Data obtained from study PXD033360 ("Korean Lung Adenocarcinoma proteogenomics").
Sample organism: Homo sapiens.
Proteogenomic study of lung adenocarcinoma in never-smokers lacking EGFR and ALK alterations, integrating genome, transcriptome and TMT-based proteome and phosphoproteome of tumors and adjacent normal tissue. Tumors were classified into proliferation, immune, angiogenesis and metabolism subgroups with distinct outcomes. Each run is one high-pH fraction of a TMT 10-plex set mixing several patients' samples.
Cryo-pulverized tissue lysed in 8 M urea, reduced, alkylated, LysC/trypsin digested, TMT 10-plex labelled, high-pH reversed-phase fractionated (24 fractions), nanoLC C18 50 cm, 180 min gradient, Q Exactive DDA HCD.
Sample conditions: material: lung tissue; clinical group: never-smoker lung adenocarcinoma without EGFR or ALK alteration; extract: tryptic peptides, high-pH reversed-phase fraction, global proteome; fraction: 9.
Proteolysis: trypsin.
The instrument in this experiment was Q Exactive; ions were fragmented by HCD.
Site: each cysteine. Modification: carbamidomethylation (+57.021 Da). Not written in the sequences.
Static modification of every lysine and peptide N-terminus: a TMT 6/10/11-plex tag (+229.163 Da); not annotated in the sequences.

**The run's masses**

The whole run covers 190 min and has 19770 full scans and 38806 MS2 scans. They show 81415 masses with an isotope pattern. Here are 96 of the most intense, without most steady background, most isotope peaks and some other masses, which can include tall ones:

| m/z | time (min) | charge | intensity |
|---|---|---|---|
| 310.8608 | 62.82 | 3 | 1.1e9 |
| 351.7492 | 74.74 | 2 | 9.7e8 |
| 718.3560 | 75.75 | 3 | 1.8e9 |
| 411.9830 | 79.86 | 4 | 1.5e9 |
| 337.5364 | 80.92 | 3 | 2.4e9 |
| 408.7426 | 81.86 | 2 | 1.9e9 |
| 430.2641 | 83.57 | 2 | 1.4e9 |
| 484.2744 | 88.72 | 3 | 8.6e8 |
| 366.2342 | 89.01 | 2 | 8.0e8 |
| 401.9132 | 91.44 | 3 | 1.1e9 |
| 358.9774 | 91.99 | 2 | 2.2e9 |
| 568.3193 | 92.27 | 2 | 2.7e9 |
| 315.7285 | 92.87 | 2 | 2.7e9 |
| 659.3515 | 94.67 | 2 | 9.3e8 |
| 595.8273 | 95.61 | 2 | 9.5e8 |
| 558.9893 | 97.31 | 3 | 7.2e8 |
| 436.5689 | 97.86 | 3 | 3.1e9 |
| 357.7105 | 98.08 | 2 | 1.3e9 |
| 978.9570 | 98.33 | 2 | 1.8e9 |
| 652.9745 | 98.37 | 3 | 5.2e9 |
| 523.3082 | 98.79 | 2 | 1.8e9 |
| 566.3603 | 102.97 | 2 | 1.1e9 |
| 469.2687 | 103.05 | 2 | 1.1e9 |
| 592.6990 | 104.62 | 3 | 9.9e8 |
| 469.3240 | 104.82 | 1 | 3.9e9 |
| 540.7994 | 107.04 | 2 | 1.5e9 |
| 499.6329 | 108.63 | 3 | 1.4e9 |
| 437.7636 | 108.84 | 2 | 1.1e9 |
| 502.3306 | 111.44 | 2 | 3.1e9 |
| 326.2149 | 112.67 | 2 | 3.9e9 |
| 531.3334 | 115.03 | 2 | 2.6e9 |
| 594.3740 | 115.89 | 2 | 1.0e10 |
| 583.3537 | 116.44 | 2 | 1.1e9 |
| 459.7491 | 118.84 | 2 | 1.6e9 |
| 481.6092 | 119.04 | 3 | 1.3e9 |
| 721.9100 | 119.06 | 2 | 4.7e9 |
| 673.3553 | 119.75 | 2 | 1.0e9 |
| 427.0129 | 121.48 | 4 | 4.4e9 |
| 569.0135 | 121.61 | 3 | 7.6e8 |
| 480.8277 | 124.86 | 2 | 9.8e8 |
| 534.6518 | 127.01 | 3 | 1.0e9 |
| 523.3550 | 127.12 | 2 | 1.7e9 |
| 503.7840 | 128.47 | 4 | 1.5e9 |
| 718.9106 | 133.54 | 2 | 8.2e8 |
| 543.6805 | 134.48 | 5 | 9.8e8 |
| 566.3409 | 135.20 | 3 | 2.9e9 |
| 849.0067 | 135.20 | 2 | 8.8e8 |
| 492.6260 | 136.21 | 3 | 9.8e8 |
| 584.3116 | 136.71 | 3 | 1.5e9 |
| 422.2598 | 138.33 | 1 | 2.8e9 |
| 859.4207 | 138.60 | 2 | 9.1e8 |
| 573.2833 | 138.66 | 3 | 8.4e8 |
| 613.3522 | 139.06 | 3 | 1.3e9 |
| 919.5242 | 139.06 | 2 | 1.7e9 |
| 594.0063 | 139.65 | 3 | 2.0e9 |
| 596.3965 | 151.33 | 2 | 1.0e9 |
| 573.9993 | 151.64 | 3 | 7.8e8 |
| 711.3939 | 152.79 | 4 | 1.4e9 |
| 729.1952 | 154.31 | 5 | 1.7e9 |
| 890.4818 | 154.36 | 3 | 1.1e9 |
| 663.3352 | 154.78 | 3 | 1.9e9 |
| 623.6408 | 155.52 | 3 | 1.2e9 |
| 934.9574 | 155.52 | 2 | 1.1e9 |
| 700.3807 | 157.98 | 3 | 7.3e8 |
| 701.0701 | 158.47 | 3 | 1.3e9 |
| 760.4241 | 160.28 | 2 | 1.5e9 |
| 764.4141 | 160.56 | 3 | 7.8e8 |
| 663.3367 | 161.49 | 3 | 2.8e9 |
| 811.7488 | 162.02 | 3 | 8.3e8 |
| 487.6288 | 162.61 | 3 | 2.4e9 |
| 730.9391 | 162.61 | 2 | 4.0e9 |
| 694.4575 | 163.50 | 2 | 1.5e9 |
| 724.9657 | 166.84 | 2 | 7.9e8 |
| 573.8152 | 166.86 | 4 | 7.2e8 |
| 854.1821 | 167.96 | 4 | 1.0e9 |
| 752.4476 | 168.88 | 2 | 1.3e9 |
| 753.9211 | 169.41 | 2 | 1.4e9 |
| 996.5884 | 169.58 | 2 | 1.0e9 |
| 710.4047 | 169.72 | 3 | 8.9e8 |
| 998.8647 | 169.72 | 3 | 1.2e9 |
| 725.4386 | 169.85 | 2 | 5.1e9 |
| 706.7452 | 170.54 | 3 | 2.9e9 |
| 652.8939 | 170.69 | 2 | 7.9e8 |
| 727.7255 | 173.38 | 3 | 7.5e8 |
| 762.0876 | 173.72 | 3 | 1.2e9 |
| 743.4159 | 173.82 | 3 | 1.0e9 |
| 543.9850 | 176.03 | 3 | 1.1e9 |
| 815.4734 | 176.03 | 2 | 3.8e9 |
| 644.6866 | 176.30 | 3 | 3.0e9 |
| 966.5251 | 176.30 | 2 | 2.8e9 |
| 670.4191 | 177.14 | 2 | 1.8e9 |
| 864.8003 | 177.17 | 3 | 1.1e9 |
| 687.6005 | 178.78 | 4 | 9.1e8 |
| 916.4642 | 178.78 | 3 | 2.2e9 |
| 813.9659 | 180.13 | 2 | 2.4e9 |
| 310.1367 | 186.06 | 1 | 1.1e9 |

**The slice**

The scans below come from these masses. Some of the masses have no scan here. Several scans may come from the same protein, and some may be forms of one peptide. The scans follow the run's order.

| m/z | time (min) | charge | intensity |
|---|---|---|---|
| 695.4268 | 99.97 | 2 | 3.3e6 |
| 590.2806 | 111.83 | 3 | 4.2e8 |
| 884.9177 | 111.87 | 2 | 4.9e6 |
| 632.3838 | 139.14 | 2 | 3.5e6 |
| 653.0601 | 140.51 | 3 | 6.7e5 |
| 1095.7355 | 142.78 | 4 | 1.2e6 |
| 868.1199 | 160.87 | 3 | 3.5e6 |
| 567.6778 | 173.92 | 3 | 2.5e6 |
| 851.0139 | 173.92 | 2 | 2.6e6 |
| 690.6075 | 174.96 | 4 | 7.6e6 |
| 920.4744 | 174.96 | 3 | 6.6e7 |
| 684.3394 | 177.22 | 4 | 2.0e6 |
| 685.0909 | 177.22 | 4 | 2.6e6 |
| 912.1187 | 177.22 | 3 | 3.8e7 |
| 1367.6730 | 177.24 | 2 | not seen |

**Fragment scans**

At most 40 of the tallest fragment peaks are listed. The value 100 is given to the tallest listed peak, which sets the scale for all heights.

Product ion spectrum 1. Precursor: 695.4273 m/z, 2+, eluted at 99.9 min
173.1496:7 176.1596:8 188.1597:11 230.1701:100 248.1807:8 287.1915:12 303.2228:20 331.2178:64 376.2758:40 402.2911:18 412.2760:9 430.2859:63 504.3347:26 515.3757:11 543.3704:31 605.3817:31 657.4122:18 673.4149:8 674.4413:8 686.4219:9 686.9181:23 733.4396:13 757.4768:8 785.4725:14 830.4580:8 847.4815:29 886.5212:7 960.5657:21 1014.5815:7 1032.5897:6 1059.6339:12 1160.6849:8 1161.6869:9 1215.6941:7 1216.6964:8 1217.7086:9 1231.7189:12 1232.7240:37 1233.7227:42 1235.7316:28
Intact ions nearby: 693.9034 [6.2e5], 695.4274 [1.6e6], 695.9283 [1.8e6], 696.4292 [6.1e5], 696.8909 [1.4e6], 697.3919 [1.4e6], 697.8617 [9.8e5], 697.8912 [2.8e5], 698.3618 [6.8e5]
Best hit: TVINQTQK [0.99]
Protein: Large ribosomal subunit protein uL29 (RPL35, P42766)
Peak assignments:
ion	m/z
y1 +K	376.2758
y2 +Q	504.3347
y3 +T	605.3817
y4 +Q	733.4396
y5 +N	847.4815
y6 +I	960.5657
y7 +V	1059.6339
b1 +T	331.2178
b2 +V	430.2859
b3 +I	543.3704
b4 +N	657.4122
b5 +Q	785.4725
b6 +T	886.5212
b7 +Q	1014.5815
y5-NH3	830.4580
b2-H2O	412.2760
a1	303.2228
a2	402.2911
a3	515.3757
a5	757.4768
parent-H2O^2	686.4219
parent-NH3^2	686.9181
cleaved tag	230.1701

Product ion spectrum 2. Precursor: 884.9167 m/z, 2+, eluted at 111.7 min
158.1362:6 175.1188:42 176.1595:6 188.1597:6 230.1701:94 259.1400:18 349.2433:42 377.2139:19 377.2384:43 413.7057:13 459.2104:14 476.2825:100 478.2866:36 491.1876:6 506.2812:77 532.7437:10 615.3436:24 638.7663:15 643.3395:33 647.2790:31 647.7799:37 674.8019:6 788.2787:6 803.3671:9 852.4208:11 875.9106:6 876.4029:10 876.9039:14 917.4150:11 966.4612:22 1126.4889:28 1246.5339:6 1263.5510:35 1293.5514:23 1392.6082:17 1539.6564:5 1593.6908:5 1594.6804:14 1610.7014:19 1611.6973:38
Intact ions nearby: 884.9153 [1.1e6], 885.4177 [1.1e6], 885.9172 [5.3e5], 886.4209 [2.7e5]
Best hit: FEHCNFNDVTTR [0.99]
Protein: CD59 glycoprotein (CD59, P13987)
Peak assignments:
ion	m/z
y1 +R	175.1188
y3 +TT	377.2139
y4 +V	476.2825
y7 +FND	852.4208
y8 +N	966.4612
y9 +C	1126.4889
y10 +H	1263.5510
b1 +F	377.2384
b2 +E	506.2812
b3 +H	643.3395
b4 +C	803.3671
b5 +N	917.4150
b6^2 +F	532.7437
b8 +ND	1293.5514
b8^2	647.2790
b9 +V	1392.6082
y2-NH3	259.1400
y10-NH3	1246.5339
b8-NH3^2	638.7663
a1	349.2433
a2	478.2866
a3	615.3436
parent-H2O^2	875.9106
parent-NH3^2	876.4029
int. NFND	491.1876
cleaved tag	230.1701
b8^2 M+1	647.7799
parent-NH3^2 M+1	876.9039

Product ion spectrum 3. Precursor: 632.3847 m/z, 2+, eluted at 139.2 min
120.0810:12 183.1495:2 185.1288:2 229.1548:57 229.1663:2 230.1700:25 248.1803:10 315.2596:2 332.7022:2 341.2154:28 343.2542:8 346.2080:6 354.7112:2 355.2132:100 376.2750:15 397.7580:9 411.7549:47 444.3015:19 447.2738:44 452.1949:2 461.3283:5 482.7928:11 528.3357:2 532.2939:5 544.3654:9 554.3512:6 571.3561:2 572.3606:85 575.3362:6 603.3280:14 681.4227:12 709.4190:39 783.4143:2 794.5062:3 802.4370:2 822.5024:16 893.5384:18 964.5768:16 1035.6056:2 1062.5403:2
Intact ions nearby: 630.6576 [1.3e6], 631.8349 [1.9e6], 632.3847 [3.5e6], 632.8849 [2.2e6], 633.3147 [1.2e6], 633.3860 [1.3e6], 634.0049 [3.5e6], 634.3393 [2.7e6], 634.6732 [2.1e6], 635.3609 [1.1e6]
Best hit: LTQHLAAAPL [0.99]
Protein: Arylsulfatase D (ARSD, P51689)
Peak assignments:
ion	m/z
y2 +PL	229.1548
b1 +L	343.2542
b2 +T	444.3015
b3 +Q	572.3606
b4 +H	709.4190
b5 +L	822.5024
b5^2	411.7549
b6 +A	893.5384
b6^2	447.2738
b7 +A	964.5768
b7^2	482.7928
b8 +A	1035.6056
b3-H2O	554.3512
a1	315.2596
a3	544.3654
a4	681.4227
a5	794.5062
int. LA	185.1288
cleaved tag	230.1700

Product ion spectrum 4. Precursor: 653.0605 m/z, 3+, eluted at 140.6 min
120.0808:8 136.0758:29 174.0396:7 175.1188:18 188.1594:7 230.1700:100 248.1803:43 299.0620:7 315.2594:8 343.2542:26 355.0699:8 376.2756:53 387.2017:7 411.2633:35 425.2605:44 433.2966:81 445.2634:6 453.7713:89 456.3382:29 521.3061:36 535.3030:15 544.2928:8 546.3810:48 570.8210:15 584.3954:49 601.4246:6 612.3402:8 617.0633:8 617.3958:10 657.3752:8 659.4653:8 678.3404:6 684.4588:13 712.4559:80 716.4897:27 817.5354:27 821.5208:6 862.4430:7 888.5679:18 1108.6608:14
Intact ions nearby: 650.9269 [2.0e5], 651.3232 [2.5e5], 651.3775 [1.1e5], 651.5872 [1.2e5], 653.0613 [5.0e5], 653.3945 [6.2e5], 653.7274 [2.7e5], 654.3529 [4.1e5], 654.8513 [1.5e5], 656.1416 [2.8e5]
Best hit: ILQQHGYATGLIGK [0.99]
Protein: Arylsulfatase D (ARSD, P51689)
Peak assignments:
ion	m/z
y1 +K	376.2756
y2 +G	433.2966
y3 +I	546.3810
y4 +L	659.4653
y5 +G	716.4897
y6 +T	817.5354
y7 +A	888.5679
y9 +GY	1108.6608
b1 +I	343.2542
b2 +L	456.3382
b3 +Q	584.3954
b4 +Q	712.4559
b5^2 +H	425.2605
b6^2 +G	453.7713
b7^2 +Y	535.3030
b8^2 +A	570.8210
b9-H2O^2	612.3402
a1	315.2594
a4	684.4588
Imm-Y	136.0758
cleaved tag	230.1700

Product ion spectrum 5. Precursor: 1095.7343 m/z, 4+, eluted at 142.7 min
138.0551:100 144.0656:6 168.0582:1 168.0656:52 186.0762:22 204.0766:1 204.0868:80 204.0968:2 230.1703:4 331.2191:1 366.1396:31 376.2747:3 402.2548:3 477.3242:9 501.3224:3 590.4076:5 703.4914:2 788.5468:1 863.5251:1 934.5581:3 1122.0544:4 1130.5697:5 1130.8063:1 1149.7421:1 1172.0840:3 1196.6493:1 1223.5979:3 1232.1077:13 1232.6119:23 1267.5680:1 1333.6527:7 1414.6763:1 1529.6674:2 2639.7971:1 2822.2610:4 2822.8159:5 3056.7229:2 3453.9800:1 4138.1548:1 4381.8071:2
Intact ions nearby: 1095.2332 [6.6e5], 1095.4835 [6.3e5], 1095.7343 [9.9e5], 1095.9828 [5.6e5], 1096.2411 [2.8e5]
Best hit: TAVNCSSDFDACLITK, glycosylated (about 2118 Da of glycan, composition uncertain), taking the precursor as the M+2 isotope peak [0.90]
Protein: CD59 glycoprotein (CD59, P13987)
Peak assignments:
ion	m/z
y1 +K	376.2747
y2 +T	477.3242
y3 +I	590.4076
y4 +L	703.4914
y5 +C	863.5251
y6 +A	934.5581
y8 +FD	1196.6493
b1 +T	331.2191
b2 +A	402.2548
b3 +V	501.3224
ox HexNAc fragment	138.0551
ox HexNAc fragment	144.0656
ox HexNAc-2H2O	168.0656
ox HexNAc-H2O	186.0762
ox HexNAc	204.0868
ox HexHexNAc	366.1396
Y0^2	1130.5697
Y1^2	1232.1077
Y2^2	1333.6527
Y3^2	1414.6763
cleaved tag	230.1703
Y1^2 M+1	1232.6119

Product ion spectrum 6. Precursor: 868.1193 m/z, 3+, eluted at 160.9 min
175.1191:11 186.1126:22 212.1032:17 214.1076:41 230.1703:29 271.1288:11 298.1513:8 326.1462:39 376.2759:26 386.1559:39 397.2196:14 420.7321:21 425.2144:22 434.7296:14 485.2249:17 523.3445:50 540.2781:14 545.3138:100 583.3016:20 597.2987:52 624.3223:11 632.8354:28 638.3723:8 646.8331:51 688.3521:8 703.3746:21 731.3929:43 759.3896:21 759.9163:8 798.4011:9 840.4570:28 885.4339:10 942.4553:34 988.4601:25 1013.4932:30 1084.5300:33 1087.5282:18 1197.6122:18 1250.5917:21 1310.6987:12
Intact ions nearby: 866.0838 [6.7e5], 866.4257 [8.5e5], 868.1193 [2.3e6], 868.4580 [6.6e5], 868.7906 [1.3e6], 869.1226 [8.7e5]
Best hit: SLDWHPNNVLLAAGSCDFK [0.99]
Protein: Actin-related protein 2/3 complex subunit 1B (ARPC1B, O15143) (or a close relative)
Peak assignments:
ion	m/z
y1 +K	376.2759
y2 +F	523.3445
y3 +D	638.3723
y4 +C	798.4011
y5 +S	885.4339
y6 +G	942.4553
y7 +A	1013.4932
y8 +A	1084.5300
y9 +L	1197.6122
y10 +L	1310.6987
b3 +SLD	545.3138
b4 +W	731.3929
b5^2 +H	434.7296
b7^2 +PN	540.2781
b8^2 +N	597.2987
b9^2 +V	646.8331
b10^2 +L	703.3746
b11^2 +L	759.9163
int. PN	212.1032
int. PNN	326.1462
int. PNNV	425.2144
cleaved tag	230.1703

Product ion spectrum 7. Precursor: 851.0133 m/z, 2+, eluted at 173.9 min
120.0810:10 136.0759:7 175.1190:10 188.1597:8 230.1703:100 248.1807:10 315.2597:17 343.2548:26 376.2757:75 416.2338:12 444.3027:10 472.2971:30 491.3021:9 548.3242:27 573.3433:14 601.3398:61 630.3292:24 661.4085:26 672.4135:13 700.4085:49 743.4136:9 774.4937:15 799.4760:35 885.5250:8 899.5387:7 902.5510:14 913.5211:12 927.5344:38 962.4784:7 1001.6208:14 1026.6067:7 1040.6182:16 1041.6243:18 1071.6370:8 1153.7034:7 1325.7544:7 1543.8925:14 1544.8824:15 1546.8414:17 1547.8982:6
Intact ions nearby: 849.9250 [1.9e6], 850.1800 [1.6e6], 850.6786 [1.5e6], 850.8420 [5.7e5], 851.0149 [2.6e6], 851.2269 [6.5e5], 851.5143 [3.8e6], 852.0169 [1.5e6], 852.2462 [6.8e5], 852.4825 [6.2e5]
Best hit: LEEVVQILGDK [0.99]
Protein: Inosine triphosphate pyrophosphatase (ITPA, Q9BY32)
Peak assignments:
ion	m/z
y1 +K	376.2757
y2 +D	491.3021
y3 +G	548.3242
y4 +L	661.4085
y5 +I	774.4937
y6 +Q	902.5510
y7 +V	1001.6208
b1 +L	343.2548
b2 +E	472.2971
b3 +E	601.3398
b4 +V	700.4085
b5 +V	799.4760
b6 +Q	927.5344
b7 +I	1040.6182
b8 +L	1153.7034
b10 +GD	1325.7544
y6-NH3	885.5250
a1	315.2597
a2	444.3027
a3	573.3433
a4	672.4135
a6	899.5387
cleaved tag	230.1703
b7 M+1	1041.6243

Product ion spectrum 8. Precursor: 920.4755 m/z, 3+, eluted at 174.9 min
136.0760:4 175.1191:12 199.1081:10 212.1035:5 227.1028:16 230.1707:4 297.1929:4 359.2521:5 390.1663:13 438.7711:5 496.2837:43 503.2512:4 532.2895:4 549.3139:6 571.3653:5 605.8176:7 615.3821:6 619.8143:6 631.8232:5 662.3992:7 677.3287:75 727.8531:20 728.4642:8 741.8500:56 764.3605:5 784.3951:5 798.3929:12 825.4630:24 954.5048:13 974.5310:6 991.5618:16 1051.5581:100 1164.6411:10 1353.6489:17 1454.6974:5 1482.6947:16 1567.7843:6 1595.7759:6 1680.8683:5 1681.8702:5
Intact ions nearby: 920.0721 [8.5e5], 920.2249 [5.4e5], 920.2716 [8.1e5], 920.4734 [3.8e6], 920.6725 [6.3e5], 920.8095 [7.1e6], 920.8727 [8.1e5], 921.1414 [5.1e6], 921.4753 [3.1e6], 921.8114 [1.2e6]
Best hit: RVFIMDSCDELIPEYLNFIR [0.99]
Protein: Heat shock protein HSP 90-beta (HSP90AB1, P08238)
Peak assignments:
ion	m/z
y1 +R	175.1191
y4 +NFI	549.3139
y5 +L	662.3992
y6 +Y	825.4630
y7 +E	954.5048
y8 +P	1051.5581
y9 +I	1164.6411
b5^2	438.7711
b6 +D	991.5618
b6^2	496.2837
b8^2 +SC	619.8143
b9 +D	1353.6489
b9^2	677.3287
b10 +E	1482.6947
b10^2	741.8500
b11 +L	1595.7759
b11^2	798.3929
y4-NH3	532.2895
b3-NH3	615.3821
b4-NH3	728.4642
b6-NH3	974.5310
a10	1454.6974
a11	1567.7843
int. PE-CO	199.1081
int. PE	227.1028
int. PEY	390.1663
int. IPEY	503.2512
int. PEYLNF	764.3605
Imm-Y	136.0760
cleaved tag	230.1707

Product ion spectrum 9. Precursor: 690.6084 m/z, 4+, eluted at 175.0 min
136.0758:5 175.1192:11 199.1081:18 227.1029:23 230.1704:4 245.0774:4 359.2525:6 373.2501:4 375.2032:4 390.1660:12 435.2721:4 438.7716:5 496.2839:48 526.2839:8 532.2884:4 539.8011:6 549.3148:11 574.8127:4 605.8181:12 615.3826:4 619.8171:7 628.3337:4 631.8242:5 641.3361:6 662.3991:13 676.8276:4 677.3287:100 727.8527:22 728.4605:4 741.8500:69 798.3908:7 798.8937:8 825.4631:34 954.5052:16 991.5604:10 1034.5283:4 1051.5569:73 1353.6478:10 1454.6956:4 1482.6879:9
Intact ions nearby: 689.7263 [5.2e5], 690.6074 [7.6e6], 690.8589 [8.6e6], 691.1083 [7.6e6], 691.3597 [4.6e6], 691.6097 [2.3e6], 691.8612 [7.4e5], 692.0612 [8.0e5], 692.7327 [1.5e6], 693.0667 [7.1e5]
The same neutral mass as scan 8, in a different charge state and at about the same time. Shared peaks include scan 8's b10^2, b11^2, y1, y4, y5, y6, y7 and y8.
Best hit: RVFIMDSCDELIPEYLNFIR [0.99]
Protein: Heat shock protein HSP 90-beta (HSP90AB1, P08238)
Peak assignments:
ion	m/z
y1 +R	175.1192
y3 +FI	435.2721
y4 +N	549.3148
y5 +L	662.3991
y6 +Y	825.4631
y7 +E	954.5052
y8 +P	1051.5569
y8^2	526.2839
b4^2	373.2501
b5^2 +M	438.7716
b6 +D	991.5604
b6^2	496.2839
b7^2 +S	539.8011
b8^2 +C	619.8171
b9 +D	1353.6478
b9^2	677.3287
b10 +E	1482.6879
b10^2	741.8500
b11^2 +L	798.3908
y4-NH3	532.2884
y8-NH3	1034.5283
b3-NH3	615.3826
b4-NH3	728.4605
a10	1454.6956
int. PE-CO	199.1081
int. PE	227.1029
int. DE	245.0774
int. LNF	375.2032
int. PEY	390.1660
Imm-Y	136.0758
cleaved tag	230.1704
b11^2 M+1	798.8937

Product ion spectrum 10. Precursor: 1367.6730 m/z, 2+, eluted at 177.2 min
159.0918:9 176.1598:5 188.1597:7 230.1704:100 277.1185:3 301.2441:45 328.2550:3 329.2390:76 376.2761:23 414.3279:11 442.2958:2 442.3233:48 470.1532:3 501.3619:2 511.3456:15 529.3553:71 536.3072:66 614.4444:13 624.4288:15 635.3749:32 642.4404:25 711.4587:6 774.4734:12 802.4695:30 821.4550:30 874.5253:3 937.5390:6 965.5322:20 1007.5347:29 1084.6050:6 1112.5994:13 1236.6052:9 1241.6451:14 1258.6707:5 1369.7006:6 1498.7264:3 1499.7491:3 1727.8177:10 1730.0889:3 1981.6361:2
Best hit: VISICYFEQENDWWVCK [0.99]
Protein: Actin-related protein 2/3 complex subunit 1B (ARPC1B, O15143)
Peak assignments:
ion	m/z
y1 +K	376.2761
y2 +C	536.3072
y3 +V	635.3749
y4 +W	821.4550
y5 +W	1007.5347
y7 +ND	1236.6052
b1 +V	329.2390
b2 +I	442.3233
b3 +S	529.3553
b4 +I	642.4404
b5 +C	802.4695
b6 +Y	965.5322
b7 +F	1112.5994
b8 +E	1241.6451
b9 +Q	1369.7006
b12 +END	1727.8177
b3-H2O	511.3456
b4-H2O	624.4288
a1	301.2441
a2	414.3279
a3	501.3619
a4	614.4444
a5	774.4734
a6	937.5390
a7	1084.6050
int. FE	277.1185
Imm-W	159.0918
cleaved tag	230.1704

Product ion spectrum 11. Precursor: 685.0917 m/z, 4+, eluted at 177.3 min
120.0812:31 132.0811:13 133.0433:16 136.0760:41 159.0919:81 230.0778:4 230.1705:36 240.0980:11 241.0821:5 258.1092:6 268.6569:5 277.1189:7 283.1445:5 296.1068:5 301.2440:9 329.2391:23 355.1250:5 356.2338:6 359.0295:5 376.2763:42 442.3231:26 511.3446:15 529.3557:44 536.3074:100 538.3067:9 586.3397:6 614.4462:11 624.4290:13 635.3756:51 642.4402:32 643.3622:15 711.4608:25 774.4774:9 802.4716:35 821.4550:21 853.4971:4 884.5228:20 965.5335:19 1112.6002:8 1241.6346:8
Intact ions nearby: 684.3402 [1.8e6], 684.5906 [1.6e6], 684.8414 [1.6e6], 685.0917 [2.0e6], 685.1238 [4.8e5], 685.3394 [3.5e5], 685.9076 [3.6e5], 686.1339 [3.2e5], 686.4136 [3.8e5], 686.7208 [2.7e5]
Best hit: VISICYFEQENDWWVCK isolated at M+3 [0.95]
Protein: Actin-related protein 2/3 complex subunit 1B (ARPC1B, O15143)
Peak assignments:
ion	m/z
y1 +K	376.2763
y2 +C	536.3074
y2^2	268.6569
y3 +V	635.3756
y4 +W	821.4550
b1 +V	329.2391
b2 +I	442.3231
b3 +S	529.3557
b4 +I	642.4402
b5 +C	802.4716
b6 +Y	965.5335
b7 +F	1112.6002
b8 +E	1241.6346
b3-H2O	511.3446
b4-H2O	624.4290
a1	301.2440
a4	614.4462
a5	774.4774
int. ND	230.0778
int. EQ-H2O	240.0980
int. EQ	258.1092
int. FE	277.1189
Imm-F	120.0812
Imm-C(cam)	133.0433
Imm-Y	136.0760
Imm-W	159.0919
cleaved tag	230.1705

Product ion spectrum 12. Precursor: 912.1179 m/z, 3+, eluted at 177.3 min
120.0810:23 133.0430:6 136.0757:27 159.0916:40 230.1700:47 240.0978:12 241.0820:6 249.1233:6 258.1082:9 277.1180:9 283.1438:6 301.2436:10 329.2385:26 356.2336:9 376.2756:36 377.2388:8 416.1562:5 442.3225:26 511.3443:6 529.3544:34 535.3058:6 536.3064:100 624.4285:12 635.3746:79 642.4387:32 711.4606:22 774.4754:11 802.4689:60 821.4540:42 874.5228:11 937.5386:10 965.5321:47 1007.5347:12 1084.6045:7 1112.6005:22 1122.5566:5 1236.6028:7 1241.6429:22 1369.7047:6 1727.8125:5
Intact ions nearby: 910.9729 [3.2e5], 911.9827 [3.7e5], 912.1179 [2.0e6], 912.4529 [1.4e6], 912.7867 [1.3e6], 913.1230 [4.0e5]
Same neutral mass as scan 10, in a different charge state and at about the same time. Shared peaks include that scan's b9, b12, y1, y2, y3, y4, y5 and y7.
Best hit: VISICYFEQENDWWVCK [0.99]
Protein: Actin-related protein 2/3 complex subunit 1B (ARPC1B, O15143)
Peak assignments:
ion	m/z
y1 +K	376.2756
y2 +C	536.3064
y3 +V	635.3746
y4 +W	821.4540
y5 +W	1007.5347
y6 +D	1122.5566
y7 +N	1236.6028
b1 +V	329.2385
b2 +I	442.3225
b3 +S	529.3544
b4 +I	642.4387
b5 +C	802.4689
b6 +Y	965.5321
b7 +F	1112.6005
b8 +E	1241.6429
b9 +Q	1369.7047
b12 +END	1727.8125
b3-H2O	511.3443
b4-H2O	624.4285
a1	301.2436
a5	774.4754
a6	937.5386
a7	1084.6045
int. EQ-H2O	240.0978
int. FE-CO	249.1233
int. EQ	258.1082
int. FE	277.1180
int. NDW	416.1562
Imm-F	120.0810
Imm-C(cam)	133.0430
Imm-Y	136.0757
Imm-W	159.0916
cleaved tag	230.1700

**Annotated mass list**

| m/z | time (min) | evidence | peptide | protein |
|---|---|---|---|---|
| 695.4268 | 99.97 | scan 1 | TVINQTQK | RPL35 |
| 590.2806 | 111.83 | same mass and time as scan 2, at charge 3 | FEHCNFNDVTTR | CD59 |
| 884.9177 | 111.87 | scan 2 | FEHCNFNDVTTR | CD59 |
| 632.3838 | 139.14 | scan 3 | LTQHLAAAPL | ARSD |
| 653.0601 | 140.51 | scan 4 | ILQQHGYATGLIGK | ARSD |
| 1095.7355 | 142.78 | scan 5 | TAVNCSSDFDACLITK plus an N-glycan near 2118 Da; its composition is open, taking the precursor as the M+2 isotope peak | CD59 |
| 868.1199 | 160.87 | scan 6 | SLDWHPNNVLLAAGSCDFK | ARPC1B (or a close relative) |
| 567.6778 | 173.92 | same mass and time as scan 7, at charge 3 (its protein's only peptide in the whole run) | LEEVVQILGDK | ITPA (rests on one peptide) |
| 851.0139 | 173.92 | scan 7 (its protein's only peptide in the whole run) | LEEVVQILGDK | ITPA (rests on one peptide) |
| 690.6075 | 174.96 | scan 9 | RVFIMDSCDELIPEYLNFIR | HSP90AB1 |
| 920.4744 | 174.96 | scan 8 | RVFIMDSCDELIPEYLNFIR | HSP90AB1 |
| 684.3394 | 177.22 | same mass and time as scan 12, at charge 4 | VISICYFEQENDWWVCK | ARPC1B |
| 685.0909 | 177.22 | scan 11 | VISICYFEQENDWWVCK isolated at M+3 | ARPC1B |
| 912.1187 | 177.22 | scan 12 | VISICYFEQENDWWVCK | ARPC1B |
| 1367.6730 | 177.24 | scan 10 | VISICYFEQENDWWVCK | ARPC1B |

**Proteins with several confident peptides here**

- Scans 2 and 5: 2 peptides of CD59 glycoprotein (CD59, P13987). These scans cover residues 40-55 and 67-78 of its 128 residues.
- Scans 3 and 4: 2 peptides of Arylsulfatase D (ARSD, P51689). These scans cover residues 79-88 and 135-148 of its 593 residues.
- Scans 6, 10, 11 and 12: 2 peptides of Actin-related protein 2/3 complex subunit 1B (ARPC1B, O15143). These scans cover residues 119-135 and 147-165 of its 372 residues. 1 of the peptides could also come from a close relative.